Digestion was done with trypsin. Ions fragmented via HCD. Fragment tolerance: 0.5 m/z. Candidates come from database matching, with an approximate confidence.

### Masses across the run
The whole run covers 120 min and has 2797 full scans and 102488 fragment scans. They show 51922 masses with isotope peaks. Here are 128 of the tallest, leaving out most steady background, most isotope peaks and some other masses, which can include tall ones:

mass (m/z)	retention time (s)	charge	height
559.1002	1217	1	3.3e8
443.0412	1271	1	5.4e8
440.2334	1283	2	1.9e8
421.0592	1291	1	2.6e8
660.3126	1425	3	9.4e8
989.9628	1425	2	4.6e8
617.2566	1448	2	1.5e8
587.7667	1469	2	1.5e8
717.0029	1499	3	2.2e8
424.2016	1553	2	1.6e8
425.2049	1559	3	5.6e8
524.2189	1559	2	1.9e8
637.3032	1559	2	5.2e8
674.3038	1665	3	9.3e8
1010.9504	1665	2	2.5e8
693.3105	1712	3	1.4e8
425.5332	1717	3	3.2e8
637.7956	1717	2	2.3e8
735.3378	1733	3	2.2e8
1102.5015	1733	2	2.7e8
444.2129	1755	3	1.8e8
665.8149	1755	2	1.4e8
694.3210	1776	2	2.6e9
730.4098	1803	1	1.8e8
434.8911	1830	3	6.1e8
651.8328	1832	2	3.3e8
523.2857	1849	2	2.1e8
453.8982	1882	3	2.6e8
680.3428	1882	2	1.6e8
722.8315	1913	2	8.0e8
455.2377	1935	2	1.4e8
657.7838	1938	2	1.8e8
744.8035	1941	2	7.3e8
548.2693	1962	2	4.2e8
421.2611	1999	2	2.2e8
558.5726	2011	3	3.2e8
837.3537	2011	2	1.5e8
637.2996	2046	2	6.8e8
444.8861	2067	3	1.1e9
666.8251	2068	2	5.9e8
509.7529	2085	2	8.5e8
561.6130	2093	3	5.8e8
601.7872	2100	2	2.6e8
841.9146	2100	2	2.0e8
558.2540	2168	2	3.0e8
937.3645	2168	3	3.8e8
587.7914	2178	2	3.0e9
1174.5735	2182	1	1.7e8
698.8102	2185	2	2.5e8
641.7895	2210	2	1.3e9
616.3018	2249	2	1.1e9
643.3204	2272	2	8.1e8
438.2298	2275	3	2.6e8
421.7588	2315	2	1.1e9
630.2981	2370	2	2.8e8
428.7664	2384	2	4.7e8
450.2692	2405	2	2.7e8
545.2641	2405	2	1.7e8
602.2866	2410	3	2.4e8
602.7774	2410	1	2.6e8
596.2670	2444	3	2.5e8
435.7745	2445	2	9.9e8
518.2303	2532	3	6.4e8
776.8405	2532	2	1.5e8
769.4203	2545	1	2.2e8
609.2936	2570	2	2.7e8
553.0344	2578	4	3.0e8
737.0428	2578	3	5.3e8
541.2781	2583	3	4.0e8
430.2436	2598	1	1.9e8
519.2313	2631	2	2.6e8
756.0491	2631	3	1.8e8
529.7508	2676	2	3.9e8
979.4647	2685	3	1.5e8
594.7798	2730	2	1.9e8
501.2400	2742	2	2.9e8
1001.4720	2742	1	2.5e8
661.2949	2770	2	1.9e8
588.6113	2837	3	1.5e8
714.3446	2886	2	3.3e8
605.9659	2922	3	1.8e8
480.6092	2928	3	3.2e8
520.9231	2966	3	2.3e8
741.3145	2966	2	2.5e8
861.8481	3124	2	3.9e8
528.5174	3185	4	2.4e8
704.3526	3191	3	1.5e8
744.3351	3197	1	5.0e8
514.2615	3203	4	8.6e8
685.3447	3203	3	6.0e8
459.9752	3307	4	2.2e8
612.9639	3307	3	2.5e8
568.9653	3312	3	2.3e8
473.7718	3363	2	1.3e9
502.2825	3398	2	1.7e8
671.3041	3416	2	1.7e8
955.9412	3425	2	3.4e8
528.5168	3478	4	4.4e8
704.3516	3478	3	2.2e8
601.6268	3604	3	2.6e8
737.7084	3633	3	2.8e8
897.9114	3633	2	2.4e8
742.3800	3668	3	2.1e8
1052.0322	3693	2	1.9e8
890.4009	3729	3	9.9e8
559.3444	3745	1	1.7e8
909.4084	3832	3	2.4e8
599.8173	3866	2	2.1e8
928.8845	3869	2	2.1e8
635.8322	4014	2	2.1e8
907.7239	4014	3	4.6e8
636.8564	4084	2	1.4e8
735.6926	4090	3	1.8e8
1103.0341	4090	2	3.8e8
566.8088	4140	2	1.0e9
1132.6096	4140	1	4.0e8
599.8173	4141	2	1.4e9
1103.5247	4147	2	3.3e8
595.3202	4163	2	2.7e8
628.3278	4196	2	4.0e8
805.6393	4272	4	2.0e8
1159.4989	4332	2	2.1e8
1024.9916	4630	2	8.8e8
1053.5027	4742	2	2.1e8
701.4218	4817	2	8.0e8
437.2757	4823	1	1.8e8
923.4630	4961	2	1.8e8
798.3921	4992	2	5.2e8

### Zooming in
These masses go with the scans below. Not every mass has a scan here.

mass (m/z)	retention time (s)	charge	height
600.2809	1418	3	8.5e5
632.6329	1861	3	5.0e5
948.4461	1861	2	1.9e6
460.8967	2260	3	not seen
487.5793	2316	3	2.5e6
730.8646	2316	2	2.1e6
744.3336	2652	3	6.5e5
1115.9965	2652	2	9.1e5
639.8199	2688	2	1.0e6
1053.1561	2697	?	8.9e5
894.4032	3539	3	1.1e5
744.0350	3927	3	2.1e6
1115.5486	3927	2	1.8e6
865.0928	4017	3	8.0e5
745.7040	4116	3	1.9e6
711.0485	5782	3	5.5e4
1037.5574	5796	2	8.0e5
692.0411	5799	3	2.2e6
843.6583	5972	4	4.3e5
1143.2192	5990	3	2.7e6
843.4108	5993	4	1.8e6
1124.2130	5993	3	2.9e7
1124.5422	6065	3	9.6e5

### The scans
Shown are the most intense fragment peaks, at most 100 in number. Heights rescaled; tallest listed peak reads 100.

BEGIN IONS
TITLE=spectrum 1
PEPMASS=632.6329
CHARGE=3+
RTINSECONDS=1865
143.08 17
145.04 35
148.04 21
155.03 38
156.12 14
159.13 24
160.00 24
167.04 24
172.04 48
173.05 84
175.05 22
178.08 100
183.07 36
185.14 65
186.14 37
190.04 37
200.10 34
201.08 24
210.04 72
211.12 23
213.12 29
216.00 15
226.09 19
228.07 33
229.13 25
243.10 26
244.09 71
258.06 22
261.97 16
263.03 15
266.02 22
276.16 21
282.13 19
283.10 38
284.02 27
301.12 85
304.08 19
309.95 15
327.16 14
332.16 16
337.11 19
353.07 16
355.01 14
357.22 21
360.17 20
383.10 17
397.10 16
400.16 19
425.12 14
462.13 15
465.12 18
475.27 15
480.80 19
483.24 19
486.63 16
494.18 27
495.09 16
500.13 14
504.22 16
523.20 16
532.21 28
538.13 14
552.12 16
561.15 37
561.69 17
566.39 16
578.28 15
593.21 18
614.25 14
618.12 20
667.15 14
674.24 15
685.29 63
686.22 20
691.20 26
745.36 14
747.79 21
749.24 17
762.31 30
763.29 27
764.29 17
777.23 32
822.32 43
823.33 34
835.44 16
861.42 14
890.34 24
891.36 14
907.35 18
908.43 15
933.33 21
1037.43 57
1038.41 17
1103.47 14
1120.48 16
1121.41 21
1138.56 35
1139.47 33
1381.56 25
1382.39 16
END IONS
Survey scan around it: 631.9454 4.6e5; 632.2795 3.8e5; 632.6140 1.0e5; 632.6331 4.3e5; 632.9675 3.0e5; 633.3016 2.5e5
Interpreted peaks:
* 175.05 = y1
* 145.04 = y3^2+
* 360.17 = y4
* 475.27 = y5
* 532.21 = y6
* 762.31 = y8
* 861.42 = y9
* 1103.47 = y12
* 552.12 = y12^2+
* 355.01 = b4
* 566.39 = b7
* 907.35 = b11
* 745.36 = y8-NH3
* 183.07 = b2-H2O
* 337.11 = b4-H2O
* 173.05 = a2
Match: EAPGPGGQVGGQVETGDAGGR (prob. 99%)

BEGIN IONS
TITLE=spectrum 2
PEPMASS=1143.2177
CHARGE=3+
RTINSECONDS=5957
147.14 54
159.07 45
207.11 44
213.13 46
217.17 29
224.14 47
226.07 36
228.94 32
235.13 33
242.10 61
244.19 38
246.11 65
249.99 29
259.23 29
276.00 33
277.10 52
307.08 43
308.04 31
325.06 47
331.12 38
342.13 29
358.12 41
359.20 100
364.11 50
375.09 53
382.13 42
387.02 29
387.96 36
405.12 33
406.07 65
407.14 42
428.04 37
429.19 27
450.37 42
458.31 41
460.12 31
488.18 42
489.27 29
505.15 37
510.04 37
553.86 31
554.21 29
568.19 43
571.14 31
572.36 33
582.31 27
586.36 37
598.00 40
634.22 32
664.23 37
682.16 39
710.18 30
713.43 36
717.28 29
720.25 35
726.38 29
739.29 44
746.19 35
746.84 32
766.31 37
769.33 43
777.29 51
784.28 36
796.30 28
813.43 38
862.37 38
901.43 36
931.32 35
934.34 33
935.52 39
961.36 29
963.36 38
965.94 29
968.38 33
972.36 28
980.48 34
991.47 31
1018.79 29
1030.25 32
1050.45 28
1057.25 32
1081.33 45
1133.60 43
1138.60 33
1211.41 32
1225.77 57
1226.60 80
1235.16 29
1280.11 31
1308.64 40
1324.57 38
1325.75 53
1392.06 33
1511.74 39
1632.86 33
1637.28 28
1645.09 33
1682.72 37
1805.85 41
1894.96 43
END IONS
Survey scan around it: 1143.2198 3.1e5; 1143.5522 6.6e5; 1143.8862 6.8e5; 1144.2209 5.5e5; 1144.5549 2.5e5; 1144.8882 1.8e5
Interpreted peaks:
* 147.14 = y1
* 246.11 = y2
* 359.20 = y3
* 458.31 = y4
* 586.36 = y5
* 862.37 = y7
* 1138.60 = y9
* 1225.77 = y10
* 1324.57 = y11
* 1682.72 = y14
* 1637.28 = y28^2+
* 242.10 = b3
* 813.43 = b8
* 931.32 = b17^2+
* 342.13 = y3-NH3
* 554.21 = b6-NH3
* 991.47 = y8 or y17^2+
Match: GPSTLDELFEELDKNGDGE(+57.02)VSFEEFQVLVK (prob. 15%); GPSTLDELFEELD(+57.02)KNGDGEVSFEEFQVLVK (prob. 15%); GPSTLDELFE(+57.02)ELDKNGDGEVSFEEFQVLVK (prob. 15%); GPSTLDELFEE(+57.02)LDKNGDGEVSFEEFQVLVK (prob. 15%)
The doubt is over which residue is modified.

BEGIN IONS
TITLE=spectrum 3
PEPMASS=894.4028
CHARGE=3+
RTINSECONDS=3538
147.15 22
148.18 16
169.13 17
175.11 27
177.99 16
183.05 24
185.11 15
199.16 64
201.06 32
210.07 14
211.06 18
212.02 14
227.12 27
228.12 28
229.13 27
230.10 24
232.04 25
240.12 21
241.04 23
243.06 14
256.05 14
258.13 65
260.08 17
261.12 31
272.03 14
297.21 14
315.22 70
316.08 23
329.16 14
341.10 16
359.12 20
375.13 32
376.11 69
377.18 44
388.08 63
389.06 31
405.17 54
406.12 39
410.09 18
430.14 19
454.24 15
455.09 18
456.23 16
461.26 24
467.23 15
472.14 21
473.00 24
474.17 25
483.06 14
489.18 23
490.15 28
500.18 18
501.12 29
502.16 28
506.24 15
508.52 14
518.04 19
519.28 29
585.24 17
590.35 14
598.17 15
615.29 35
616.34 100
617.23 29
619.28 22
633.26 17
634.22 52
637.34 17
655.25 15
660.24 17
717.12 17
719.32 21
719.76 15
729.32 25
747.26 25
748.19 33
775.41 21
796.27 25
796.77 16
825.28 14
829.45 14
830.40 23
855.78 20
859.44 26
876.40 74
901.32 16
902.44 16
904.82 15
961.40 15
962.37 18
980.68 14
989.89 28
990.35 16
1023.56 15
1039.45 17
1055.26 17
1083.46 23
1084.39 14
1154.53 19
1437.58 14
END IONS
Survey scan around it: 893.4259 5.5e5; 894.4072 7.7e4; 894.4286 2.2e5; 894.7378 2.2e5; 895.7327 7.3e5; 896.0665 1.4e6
Interpreted peaks:
* 175.11 = y1
* 375.13 = y3
* 490.15 = y4
* 619.28 = y5
* 747.26 = y6
* 1083.46 = y9
* 1154.53 = y10
* 1437.58 = y12
* 719.32 = y12^2+
* 748.19 = y13^2+
* 796.27 = y14^2+
* 904.82 = y16^2+
* 961.40 = y17^2+
* 989.89 = y18^2+
* 1039.45 = y19^2+
* 185.11 = b2
* 472.14 = y4-H2O
* 1084.39 = y9 M+1
Match: LAC(+57.02)C(+57.02)VVGLC(+57.02)GPGPWAHQAQEN(+0.98)AER (prob. 90%)

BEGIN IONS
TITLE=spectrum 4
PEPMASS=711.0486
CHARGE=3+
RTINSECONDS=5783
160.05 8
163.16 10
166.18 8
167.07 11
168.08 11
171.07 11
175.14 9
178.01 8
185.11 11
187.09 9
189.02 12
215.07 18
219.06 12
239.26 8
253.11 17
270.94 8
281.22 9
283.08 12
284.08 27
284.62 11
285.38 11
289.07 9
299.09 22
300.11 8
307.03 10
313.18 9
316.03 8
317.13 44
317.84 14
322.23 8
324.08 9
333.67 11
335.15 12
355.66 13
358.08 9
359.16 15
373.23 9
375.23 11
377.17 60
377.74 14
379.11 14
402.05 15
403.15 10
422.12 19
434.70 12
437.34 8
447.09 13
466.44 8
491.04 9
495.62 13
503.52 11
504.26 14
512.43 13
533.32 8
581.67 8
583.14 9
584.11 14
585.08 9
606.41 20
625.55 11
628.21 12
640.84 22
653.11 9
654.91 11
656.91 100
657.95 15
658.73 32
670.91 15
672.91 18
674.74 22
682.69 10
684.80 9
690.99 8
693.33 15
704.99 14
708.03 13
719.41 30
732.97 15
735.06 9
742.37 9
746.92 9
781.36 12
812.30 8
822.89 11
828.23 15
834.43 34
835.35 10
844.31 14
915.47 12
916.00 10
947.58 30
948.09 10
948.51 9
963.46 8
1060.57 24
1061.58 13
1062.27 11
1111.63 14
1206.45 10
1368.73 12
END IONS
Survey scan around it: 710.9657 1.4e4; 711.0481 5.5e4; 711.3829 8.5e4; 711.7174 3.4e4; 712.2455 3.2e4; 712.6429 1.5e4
Interpreted peaks:
* 175.14 = y1
* 322.23 = y2
* 379.11 = y3
* 606.41 = y6
* 719.41 = y7
* 834.43 = y8
* 947.58 = y9
* 1060.57 = y10
* 1368.73 = y12
* 684.80 = y12^2+
* 822.89 = y14^2+
* 915.47 = y16^2+
* 189.02 = b2
* 373.23 = b4
* 171.07 = b2-H2O
* 835.35 = y8 M+1
* 1061.58 = y10 M+1
Match: STIANYLNH(+57.02)LIDIGVAGFR (prob. 90%)

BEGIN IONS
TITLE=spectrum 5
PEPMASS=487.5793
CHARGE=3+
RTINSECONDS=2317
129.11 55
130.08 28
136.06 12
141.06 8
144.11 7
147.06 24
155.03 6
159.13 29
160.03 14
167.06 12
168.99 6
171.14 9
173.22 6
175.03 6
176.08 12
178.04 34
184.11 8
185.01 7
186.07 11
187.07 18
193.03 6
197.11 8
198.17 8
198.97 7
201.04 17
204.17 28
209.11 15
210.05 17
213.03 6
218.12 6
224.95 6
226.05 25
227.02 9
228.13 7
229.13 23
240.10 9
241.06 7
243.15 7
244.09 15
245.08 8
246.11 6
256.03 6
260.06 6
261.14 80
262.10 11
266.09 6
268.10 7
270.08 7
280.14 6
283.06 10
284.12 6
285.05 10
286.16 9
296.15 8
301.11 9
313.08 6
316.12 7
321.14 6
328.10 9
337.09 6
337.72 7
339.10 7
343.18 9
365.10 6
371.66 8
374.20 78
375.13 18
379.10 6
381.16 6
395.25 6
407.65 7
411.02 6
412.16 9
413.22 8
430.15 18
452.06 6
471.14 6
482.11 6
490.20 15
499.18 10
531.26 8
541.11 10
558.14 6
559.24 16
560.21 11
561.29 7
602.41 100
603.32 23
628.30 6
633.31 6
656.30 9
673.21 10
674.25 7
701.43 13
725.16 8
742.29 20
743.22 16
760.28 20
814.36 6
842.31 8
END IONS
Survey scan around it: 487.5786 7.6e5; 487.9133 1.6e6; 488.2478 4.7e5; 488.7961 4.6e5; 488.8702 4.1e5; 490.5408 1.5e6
Interpreted peaks:
* 147.06 = y1
* 204.17 = y2
* 261.14 = y3
* 374.20 = y4
* 602.41 = y6
* 701.43 = y7
* 244.09 = b2
* 301.11 = b3
* 559.24 = b5
* 673.21 = b6
* 760.28 = b7
* 129.11 = y1-H2O
* 186.07 = y2-H2O
* 187.07 = y2-NH3
* 243.15 = y3-H2O
* 226.05 = b2-H2O
* 412.16 = b4-H2O
* 742.29 = b7-H2O
* 430.15 = b4 or b8^2+
* 375.13 = y4 M+1
* 603.32 = y6 M+1
Match: DKGEENSVIDLGGK (prob. 99%)

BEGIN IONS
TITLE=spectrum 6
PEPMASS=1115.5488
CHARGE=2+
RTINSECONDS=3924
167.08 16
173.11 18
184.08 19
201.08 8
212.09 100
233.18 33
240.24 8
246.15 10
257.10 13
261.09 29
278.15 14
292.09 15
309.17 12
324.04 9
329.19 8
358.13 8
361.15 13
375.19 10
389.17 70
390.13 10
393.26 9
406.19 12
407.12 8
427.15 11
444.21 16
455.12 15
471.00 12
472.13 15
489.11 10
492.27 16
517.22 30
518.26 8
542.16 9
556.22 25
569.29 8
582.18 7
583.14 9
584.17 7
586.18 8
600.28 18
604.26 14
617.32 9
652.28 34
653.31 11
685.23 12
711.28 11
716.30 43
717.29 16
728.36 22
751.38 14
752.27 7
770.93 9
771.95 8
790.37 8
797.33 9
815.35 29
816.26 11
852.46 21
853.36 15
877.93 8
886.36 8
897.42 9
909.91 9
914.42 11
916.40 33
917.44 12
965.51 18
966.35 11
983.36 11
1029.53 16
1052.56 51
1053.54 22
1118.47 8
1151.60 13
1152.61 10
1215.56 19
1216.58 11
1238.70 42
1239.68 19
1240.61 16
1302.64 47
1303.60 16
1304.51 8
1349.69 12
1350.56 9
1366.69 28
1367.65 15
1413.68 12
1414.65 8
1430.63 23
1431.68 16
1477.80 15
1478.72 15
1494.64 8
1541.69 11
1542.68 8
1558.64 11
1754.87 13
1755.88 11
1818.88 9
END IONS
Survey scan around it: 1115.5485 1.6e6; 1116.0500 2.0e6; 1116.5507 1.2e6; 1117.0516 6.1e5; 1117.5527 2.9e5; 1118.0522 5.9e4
Interpreted peaks:
* 246.15 = y2
* 393.26 = y3
* 556.22 = y4
* 716.30 = y5
* 815.35 = y6
* 916.40 = y7
* 1029.53 = y8
* 1215.56 = y10
* 1302.64 = y11
* 652.28 = y11^2+
* 1430.63 = y12
* 1558.64 = y13
* 1818.88 = y15
* 909.91 = y15^2+
* 201.08 = b2
* 375.19 = y3-H2O
* 797.33 = y6-H2O
* 1413.68 = y12-NH3
* 1541.69 = y13-NH3
* 492.27 = b5-NH3
* 173.11 = a2
* 717.29 = y5 M+1
* 816.26 = y6 M+1
* 917.44 = y7 M+1
* 1216.58 = y10 M+1
* 1303.60 = y11 M+1
* 1414.65 = y12-NH3 M+1
* 1431.68 = y12 M+1
* 1542.68 = y13-NH3 M+1
Match: SLPNPYQQSVSLTVC(+57.02)YM(+15.99)VK (prob. 99%)

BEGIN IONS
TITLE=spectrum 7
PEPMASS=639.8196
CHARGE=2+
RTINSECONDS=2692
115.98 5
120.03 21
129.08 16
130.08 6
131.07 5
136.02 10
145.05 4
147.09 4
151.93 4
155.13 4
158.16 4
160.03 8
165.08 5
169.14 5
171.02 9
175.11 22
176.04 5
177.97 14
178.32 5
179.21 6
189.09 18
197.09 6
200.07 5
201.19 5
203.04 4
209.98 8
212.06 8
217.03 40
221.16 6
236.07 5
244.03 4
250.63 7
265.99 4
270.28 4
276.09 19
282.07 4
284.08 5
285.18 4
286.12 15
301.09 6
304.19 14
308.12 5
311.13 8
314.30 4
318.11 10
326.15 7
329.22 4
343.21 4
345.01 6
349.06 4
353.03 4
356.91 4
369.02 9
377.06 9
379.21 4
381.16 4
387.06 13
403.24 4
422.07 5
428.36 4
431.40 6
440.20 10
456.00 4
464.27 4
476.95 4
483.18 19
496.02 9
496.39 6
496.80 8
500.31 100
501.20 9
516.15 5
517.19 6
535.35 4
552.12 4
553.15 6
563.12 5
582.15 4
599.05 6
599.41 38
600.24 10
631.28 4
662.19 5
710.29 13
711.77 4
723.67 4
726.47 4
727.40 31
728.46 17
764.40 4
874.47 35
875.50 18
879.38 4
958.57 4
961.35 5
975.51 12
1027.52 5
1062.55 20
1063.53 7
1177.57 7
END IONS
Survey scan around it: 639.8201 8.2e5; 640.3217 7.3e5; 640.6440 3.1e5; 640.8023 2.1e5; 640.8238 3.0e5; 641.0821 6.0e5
Interpreted peaks:
* 175.11 = y1
* 403.24 = y3
* 500.31 = y4
* 599.41 = y5
* 727.40 = y6
* 874.47 = y7
* 1062.55 = y9
* 1177.57 = y10
* 217.03 = b2
* 158.16 = y1-NH3
* 483.18 = y4-NH3
* 710.29 = y6-NH3
* 387.06 = b4-H2O
* 662.19 = b6-H2O
* 189.09 = a2
* 276.09 = a3
* 286.12 = b3-H2O or y2-H2O
* 304.19 = y2 or b3
* 975.51 = y8 or b9
* 120.03 = immonium F
* 501.20 = y4 M+1
* 600.24 = y5 M+1
* 728.46 = y6 M+1
* 875.50 = y7 M+1
* 1063.53 = y9 M+1
Match: TDSTFQVPVER (prob. 99%)

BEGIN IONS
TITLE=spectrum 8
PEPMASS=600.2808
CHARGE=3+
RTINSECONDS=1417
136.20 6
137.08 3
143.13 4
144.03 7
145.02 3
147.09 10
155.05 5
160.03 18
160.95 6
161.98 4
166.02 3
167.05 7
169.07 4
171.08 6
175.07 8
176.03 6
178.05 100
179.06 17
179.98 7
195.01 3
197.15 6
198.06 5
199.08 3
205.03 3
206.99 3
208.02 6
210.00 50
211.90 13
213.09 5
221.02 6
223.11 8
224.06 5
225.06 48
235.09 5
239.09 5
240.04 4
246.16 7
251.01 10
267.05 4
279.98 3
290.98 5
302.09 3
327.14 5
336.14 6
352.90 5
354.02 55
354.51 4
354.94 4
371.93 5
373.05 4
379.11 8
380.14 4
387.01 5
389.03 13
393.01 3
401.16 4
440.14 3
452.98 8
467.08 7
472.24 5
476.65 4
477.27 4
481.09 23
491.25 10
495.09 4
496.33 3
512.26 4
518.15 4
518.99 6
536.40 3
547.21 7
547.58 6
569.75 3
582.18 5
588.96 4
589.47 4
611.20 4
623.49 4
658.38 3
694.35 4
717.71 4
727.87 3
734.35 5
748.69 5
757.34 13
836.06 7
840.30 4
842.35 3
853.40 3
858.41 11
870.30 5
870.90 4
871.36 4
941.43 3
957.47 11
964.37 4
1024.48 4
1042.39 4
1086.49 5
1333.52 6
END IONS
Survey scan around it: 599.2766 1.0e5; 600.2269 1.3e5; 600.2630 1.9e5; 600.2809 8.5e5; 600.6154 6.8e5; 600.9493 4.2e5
Interpreted peaks:
* 147.09 = y1
* 491.25 = y5
* 757.34 = y7
* 379.11 = y7^2+
* 858.41 = y8
* 957.47 = y9
* 1086.49 = y10
* 1333.52 = y12
* 842.35 = b7
* 941.43 = b8
* 1042.39 = b9
Match: KSSYSC(+57.02)EVTHEGSTVK (prob. 99%)

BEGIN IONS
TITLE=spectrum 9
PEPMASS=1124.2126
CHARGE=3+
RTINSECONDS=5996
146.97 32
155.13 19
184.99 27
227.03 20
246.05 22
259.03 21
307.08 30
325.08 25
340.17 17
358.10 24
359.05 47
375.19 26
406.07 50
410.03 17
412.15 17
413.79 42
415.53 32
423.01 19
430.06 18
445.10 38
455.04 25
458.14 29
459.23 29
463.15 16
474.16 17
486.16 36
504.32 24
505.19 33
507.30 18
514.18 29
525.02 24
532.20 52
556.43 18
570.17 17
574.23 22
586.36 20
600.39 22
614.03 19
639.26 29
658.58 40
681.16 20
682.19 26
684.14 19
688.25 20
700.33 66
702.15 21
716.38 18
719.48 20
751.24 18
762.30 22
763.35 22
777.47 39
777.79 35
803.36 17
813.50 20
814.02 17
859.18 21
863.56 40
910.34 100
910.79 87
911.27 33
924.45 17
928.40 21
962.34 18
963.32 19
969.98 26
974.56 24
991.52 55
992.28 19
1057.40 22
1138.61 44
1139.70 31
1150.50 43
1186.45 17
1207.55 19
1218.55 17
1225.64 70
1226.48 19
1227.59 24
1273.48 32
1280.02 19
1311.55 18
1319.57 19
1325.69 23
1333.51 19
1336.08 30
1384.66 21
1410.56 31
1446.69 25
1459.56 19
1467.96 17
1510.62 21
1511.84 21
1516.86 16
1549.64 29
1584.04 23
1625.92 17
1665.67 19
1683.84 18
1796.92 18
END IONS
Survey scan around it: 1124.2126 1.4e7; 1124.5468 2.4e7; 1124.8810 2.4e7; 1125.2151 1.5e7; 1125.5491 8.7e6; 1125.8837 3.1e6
Interpreted peaks:
* 146.97 = y1
* 246.05 = y2
* 586.36 = y5
* 991.52 = y8
* 1138.61 = y9
* 1225.64 = y10
* 1510.62 = y13
* 1625.92 = y14
* 1796.92 = y16
* 963.32 = y17^2+
* 1336.08 = y23^2+
* 155.13 = b2
* 700.33 = b7
* 1218.55 = b11
* 1446.69 = b13
* 1319.57 = b24^2+
* 716.38 = y6-NH3
* 325.08 = b4-H2O
* 813.50 = y14^2+ or b8
* 1139.70 = y9 M+1
* 1226.48 = y10 M+1
Match: GPSTLDELFEELDKNGDGEVSFEEFQVLVK (prob. 99%)

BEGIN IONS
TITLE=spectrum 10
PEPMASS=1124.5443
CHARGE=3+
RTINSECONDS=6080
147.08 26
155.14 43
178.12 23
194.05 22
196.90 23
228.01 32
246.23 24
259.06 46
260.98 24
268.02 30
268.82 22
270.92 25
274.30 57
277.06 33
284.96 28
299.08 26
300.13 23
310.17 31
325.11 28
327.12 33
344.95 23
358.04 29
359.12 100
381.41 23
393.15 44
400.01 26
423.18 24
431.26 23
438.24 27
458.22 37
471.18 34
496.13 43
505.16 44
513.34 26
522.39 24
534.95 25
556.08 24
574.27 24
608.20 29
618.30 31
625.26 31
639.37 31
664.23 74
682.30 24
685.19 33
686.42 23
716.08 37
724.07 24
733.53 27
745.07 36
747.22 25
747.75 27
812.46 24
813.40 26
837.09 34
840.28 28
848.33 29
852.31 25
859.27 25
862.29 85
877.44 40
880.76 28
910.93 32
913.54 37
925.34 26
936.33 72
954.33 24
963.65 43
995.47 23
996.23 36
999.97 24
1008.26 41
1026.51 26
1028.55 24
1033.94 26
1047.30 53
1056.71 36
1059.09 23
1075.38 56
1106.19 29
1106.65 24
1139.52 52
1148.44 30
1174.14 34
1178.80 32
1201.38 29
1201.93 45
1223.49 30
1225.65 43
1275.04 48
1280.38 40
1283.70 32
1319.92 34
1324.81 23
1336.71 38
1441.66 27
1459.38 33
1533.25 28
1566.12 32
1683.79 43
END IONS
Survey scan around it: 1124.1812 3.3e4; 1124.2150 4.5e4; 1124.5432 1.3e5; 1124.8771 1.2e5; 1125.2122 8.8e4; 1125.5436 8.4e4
Compared with scan 9, this peptide measures about 1.00 Da heavier. Recurring here: that scan's b2, b24^2+, y1, y2, y10 and y17^2+.
Interpreted peaks:
* 147.08 = y1
* 246.23 = y2
* 359.12 = y3
* 458.22 = y4
* 733.53 = y6
* 862.29 = y7
* 1225.65 = y10
* 1324.81 = y11
* 963.65 = y17^2+
* 1280.38 = y22^2+
* 1336.71 = y23^2+
* 1566.12 = y27^2+
* 155.14 = b2
* 1319.92 = b24^2+
* 228.01 = y2-H2O
* 954.33 = y17-H2O^2+
* 325.11 = b4-H2O
* 438.24 = b5-H2O
* 682.30 = b7-H2O
* 813.40 = b8 or y14^2+
Match: GPSTLDELFEELDKN(+0.98)GDGEVSFEEFQVLVK (prob. 65%); GPSTLDELFEELDKNGDGEVSFEEFQVLVK isolated at M+1 (prob. 5%)
The extra dalton could be deamidation or an isotope peak.

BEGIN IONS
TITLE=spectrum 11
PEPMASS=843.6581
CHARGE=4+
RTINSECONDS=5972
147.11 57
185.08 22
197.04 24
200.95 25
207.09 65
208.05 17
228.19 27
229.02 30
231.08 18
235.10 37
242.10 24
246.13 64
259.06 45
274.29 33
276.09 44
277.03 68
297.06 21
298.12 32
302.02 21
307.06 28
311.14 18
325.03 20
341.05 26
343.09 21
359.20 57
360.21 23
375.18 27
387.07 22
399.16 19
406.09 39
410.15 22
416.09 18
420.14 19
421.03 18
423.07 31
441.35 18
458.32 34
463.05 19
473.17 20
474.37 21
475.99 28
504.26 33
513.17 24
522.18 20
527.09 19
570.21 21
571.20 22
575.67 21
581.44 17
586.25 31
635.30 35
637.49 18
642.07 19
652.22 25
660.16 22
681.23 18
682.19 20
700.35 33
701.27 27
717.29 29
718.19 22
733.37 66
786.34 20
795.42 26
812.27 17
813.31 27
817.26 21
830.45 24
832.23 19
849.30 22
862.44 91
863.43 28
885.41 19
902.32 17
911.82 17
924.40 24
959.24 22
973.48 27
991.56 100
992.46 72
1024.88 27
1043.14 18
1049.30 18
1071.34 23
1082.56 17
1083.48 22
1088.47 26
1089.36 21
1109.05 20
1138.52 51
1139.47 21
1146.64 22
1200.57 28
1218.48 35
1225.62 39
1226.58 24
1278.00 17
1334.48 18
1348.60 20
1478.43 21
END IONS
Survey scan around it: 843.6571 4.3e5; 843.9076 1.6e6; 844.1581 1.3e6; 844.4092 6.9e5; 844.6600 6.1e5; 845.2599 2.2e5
Compared with scan 9, the neutral mass is about 0.99 Da heavier. Recurring here: scan 9's b7, b11, y1, y2, y5, y8, y9 and y10.
Interpreted peaks:
* 147.11 = y1
* 246.13 = y2
* 359.20 = y3
* 458.32 = y4
* 586.25 = y5
* 733.37 = y6
* 862.44 = y7
* 991.56 = y8
* 1138.52 = y9
* 1225.62 = y10
* 242.10 = b3
* 343.09 = b4
* 571.20 = b6
* 700.35 = b7
* 813.31 = b8
* 1218.48 = b11
* 1024.88 = b19^2+
* 973.48 = y8-H2O
* 863.43 = y7 M+1
* 992.46 = y8 M+1
* 1139.47 = y9 M+1
* 1226.58 = y10 M+1
Match: GPSTLDELFEELDKN(+0.98)GDGEVSFEEFQVLVK (prob. 80%)

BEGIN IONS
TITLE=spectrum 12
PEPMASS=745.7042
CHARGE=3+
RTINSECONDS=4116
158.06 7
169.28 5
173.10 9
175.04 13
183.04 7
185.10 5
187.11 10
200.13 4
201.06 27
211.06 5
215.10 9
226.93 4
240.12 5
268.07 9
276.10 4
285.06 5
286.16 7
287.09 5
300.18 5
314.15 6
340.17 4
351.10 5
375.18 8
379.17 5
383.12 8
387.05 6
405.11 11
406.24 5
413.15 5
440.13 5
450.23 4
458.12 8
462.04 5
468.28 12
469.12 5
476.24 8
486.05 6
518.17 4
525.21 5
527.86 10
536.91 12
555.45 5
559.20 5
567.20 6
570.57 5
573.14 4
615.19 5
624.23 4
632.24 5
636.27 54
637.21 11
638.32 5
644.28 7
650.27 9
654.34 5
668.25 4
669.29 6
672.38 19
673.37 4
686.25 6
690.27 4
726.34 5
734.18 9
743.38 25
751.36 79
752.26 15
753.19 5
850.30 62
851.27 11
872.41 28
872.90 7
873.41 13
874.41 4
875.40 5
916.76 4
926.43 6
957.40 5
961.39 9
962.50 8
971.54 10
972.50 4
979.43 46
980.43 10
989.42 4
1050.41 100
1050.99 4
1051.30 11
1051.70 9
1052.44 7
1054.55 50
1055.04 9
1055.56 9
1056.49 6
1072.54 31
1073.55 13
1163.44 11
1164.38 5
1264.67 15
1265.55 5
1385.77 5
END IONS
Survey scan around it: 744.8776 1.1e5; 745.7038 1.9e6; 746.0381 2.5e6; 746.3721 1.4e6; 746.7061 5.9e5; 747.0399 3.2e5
Interpreted peaks:
* 175.04 = y1
* 375.18 = y3
* 476.24 = y4
* 636.27 = y5
* 751.36 = y6
* 850.30 = y7
* 979.43 = y8
* 1050.41 = y9
* 1163.44 = y10
* 1264.67 = y11
* 989.42 = y18^2+
* 405.11 = b3
* 559.20 = b5
* 672.38 = b6
* 743.38 = b7
* 872.41 = b8
* 971.54 = b9
* 1072.54 = b10
* 536.91 = b10^2+
* 1385.77 = b13
* 158.06 = y1-NH3
* 286.16 = y2-H2O
* 458.12 = y4-H2O
* 961.39 = y8-H2O
* 240.12 = b2-H2O
* 654.34 = b6-H2O
* 726.34 = b7-NH3
* 527.86 = b10-H2O^2+
* 637.21 = y5 M+1
* 673.37 = b6 M+1
* 752.26 = y6 M+1
* 851.27 = y7 M+1
* 972.50 = b9 M+1
* 980.43 = y8 M+1
* 1073.55 = b10 M+1
* 1164.38 = y10 M+1
* 1265.55 = y11 M+1
Match: KEFPGLAEVTIAEVDC(+57.02)TAER (prob. 99%)

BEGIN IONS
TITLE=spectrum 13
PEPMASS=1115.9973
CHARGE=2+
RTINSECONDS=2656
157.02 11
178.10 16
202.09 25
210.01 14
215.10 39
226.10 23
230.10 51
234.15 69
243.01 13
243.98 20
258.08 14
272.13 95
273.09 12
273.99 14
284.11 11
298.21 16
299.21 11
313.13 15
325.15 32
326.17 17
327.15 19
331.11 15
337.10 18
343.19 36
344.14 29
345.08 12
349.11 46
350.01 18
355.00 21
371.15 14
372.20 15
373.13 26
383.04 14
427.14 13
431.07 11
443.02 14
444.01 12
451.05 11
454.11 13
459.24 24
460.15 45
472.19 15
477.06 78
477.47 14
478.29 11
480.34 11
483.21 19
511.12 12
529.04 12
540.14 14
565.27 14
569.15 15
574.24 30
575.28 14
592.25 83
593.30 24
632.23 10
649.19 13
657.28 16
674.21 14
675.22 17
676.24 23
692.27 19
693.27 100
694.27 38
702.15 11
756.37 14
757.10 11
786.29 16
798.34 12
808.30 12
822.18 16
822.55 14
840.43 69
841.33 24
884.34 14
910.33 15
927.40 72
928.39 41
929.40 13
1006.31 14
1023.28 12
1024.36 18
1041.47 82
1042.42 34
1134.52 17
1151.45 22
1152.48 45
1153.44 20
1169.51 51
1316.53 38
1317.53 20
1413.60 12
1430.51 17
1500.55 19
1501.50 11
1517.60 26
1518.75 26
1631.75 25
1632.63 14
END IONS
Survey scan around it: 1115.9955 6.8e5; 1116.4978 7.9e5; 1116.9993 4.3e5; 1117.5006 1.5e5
Interpreted peaks:
* 234.15 = y2
* 349.11 = y3
* 477.06 = y4
* 592.25 = y5
* 693.27 = y6
* 840.43 = y7
* 927.40 = y8
* 1041.47 = y9
* 1169.51 = y10
* 1316.53 = y11
* 1430.51 = y12
* 1517.60 = y13
* 1631.75 = y14
* 215.10 = b2
* 272.13 = b3
* 371.15 = b4
* 472.19 = b5
* 331.11 = y3-H2O
* 459.24 = y4-H2O
* 574.24 = y5-H2O
* 676.24 = y6-NH3
* 910.33 = y8-NH3
* 1151.45 = y10-H2O
* 1152.48 = y10-NH3
* 1413.60 = y12-NH3
* 343.19 = a4
* 593.30 = y5 M+1
* 694.27 = y6 M+1
* 841.33 = y7 M+1
* 928.39 = y8 M+1
* 1042.42 = y9 M+1
* 1153.44 = y10-NH3 M+1
* 1317.53 = y11 M+1
* 1518.75 = y13 M+1
* 1632.63 = y14 M+1
Match: VDGVTQNSNFQNSFTDQDSK (prob. 99%)

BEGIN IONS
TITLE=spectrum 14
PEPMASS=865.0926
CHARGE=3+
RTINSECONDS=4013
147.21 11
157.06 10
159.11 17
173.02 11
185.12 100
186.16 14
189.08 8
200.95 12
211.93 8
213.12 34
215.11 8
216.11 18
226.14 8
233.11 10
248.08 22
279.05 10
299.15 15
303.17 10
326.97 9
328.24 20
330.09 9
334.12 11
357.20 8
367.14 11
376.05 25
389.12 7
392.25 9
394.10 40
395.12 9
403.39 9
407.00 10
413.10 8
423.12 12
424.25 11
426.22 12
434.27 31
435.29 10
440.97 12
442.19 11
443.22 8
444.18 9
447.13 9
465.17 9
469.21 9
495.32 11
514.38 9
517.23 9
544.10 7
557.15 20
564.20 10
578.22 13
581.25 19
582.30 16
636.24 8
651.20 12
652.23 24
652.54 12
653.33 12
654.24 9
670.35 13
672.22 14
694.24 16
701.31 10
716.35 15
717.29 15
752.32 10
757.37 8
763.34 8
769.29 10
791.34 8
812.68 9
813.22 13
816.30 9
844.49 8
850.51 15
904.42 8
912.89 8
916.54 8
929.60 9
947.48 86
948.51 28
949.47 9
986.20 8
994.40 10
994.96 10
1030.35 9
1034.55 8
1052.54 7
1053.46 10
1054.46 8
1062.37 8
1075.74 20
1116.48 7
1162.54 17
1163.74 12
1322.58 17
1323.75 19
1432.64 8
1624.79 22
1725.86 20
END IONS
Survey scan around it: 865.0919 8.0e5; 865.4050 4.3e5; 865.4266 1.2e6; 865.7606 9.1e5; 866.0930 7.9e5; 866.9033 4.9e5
Interpreted peaks:
* 147.21 = y1
* 248.08 = y2
* 434.27 = y3
* 581.25 = y4
* 694.24 = y5
* 850.51 = y7
* 947.48 = y8
* 1162.54 = y10
* 1322.58 = y11
* 1624.79 = y14
* 813.22 = y14^2+
* 1725.86 = y15
* 912.89 = y16^2+
* 994.96 = y17^2+
* 213.12 = b2
* 328.24 = b3
* 636.24 = b11^2+
* 716.35 = b12^2+
* 564.20 = y4-NH3
* 1432.64 = y12-H2O
* 185.12 = a2
* 769.29 = b6 or y13^2+
* 159.11 = immonium W
* 435.29 = y3 M+1
* 948.51 = y8 M+1
* 1163.74 = y10 M+1
Match: LVDDYYVTSSQC(+57.02)SKPGVIFWTK (prob. 99%)

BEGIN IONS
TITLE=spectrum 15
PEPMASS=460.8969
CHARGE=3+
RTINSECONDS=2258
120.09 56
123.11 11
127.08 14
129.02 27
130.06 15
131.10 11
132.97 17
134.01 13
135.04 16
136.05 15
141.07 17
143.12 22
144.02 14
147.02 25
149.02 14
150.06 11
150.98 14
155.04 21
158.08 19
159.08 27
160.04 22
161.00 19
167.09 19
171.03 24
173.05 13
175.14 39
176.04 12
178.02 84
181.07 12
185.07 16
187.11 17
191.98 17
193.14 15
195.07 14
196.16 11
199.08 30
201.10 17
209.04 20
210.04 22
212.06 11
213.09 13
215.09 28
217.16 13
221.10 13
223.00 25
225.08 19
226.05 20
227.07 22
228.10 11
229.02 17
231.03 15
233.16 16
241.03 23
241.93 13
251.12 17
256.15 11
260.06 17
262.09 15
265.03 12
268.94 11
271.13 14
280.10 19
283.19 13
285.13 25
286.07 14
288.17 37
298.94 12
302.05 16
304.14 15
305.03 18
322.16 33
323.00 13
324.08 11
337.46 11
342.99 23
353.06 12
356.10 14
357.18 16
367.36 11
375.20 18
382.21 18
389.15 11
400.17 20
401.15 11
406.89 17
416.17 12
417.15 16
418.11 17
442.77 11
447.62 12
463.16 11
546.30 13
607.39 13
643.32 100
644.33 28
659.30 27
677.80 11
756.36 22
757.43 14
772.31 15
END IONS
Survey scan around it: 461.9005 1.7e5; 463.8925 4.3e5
Interpreted peaks:
* 175.14 = y1
* 288.17 = y2
* 546.30 = y4
* 643.32 = y5
* 756.36 = y6
* 322.16 = y8^3+ or y5^2+
* 417.15 = y3 or b4
* 644.33 = y5 M+1
* 757.43 = y6 M+1
Match: EESAAHLPEEIR (prob. 99%)

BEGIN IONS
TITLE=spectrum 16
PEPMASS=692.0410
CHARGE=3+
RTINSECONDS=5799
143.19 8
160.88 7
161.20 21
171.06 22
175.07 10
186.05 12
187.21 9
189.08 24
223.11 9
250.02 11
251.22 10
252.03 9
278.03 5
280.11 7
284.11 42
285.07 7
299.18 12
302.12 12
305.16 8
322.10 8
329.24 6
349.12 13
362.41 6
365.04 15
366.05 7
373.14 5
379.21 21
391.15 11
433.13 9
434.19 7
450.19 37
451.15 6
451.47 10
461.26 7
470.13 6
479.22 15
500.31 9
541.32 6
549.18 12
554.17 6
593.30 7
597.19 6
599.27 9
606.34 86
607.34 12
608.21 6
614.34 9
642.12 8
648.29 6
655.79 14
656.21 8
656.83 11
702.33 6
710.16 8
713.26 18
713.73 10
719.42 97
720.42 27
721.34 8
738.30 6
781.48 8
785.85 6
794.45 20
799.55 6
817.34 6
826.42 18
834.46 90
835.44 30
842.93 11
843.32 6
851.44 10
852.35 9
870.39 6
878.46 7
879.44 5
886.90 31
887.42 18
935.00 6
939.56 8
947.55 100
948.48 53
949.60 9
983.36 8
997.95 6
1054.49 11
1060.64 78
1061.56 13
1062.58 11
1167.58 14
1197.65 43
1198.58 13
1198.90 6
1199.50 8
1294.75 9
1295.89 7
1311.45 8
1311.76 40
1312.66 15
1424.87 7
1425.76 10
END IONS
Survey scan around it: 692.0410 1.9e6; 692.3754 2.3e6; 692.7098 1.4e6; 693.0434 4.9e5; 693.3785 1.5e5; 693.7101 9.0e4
Compared with scan 4, this peptide measures about 57.02 Da lighter. Shared peaks include that scan's y1, y2, y3, y6, y7, y8, y9 and y10. Moved by the same mass, divided by the ion's charge: that scan's y12 to 1311.76, y14^2+ to 794.45, y16^2+ to 886.90.
Interpreted peaks:
* 175.07 = y1
* 322.10 = y2
* 379.21 = y3
* 450.19 = y4
* 549.18 = y5
* 606.34 = y6
* 719.42 = y7
* 834.46 = y8
* 947.55 = y9
* 1060.64 = y10
* 1197.65 = y11
* 599.27 = y11^2+
* 1311.76 = y12
* 1424.87 = y13
* 713.26 = y13^2+
* 794.45 = y14^2+
* 851.44 = y15^2+
* 886.90 = y16^2+
* 189.08 = b2
* 302.12 = b3
* 373.14 = b4
* 305.16 = y2-NH3
* 702.33 = y7-NH3
* 817.34 = y8-NH3
* 171.06 = b2-H2O
* 284.11 = b3-H2O
* 161.20 = a2
* 451.15 = y4 M+1
* 607.34 = y6 M+1
* 720.42 = y7 M+1
* 835.44 = y8 M+1
* 948.48 = y9 M+1
* 1061.56 = y10 M+1
* 1198.58 = y11 M+1
* 1312.66 = y12 M+1
Match: STIANYLNHLIDIGVAGFR (prob. 99%)

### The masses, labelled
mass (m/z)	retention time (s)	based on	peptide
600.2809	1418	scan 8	KSSYSC(+57.02)EVTHEGSTVK
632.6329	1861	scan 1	EAPGPGGQVGGQVETGDAGGR
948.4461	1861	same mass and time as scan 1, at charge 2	EAPGPGGQVGGQVETGDAGGR
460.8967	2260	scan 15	EESAAHLPEEIR
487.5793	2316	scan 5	DKGEENSVIDLGGK
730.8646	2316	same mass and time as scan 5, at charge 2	DKGEENSVIDLGGK
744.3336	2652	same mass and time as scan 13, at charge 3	VDGVTQNSNFQNSFTDQDSK
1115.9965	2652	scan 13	VDGVTQNSNFQNSFTDQDSK
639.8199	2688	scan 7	TDSTFQVPVER
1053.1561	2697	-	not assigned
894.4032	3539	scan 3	LAC(+57.02)C(+57.02)VVGLC(+57.02)GPGPWAHQAQEN(+0.98)AER
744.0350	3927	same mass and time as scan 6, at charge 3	SLPNPYQQSVSLTVC(+57.02)YM(+15.99)VK
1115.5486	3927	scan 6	SLPNPYQQSVSLTVC(+57.02)YM(+15.99)VK
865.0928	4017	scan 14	LVDDYYVTSSQC(+57.02)SKPGVIFWTK
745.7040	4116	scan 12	KEFPGLAEVTIAEVDC(+57.02)TAER
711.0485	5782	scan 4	STIANYLNH(+57.02)LIDIGVAGFR
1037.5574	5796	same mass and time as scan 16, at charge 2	STIANYLNHLIDIGVAGFR
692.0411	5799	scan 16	STIANYLNHLIDIGVAGFR
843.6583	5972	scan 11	GPSTLDELFEELDKN(+0.98)GDGEVSFEEFQVLVK (uncertain)
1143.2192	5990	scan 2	GPSTLDELFEELDKNGDGE(+57.02)VSFEEFQVLVK (only a guess)
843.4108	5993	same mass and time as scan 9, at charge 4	GPSTLDELFEELDKNGDGEVSFEEFQVLVK
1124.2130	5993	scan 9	GPSTLDELFEELDKNGDGEVSFEEFQVLVK
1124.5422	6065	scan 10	GPSTLDELFEELDKN(+0.98)GDGEVSFEEFQVLVK (uncertain)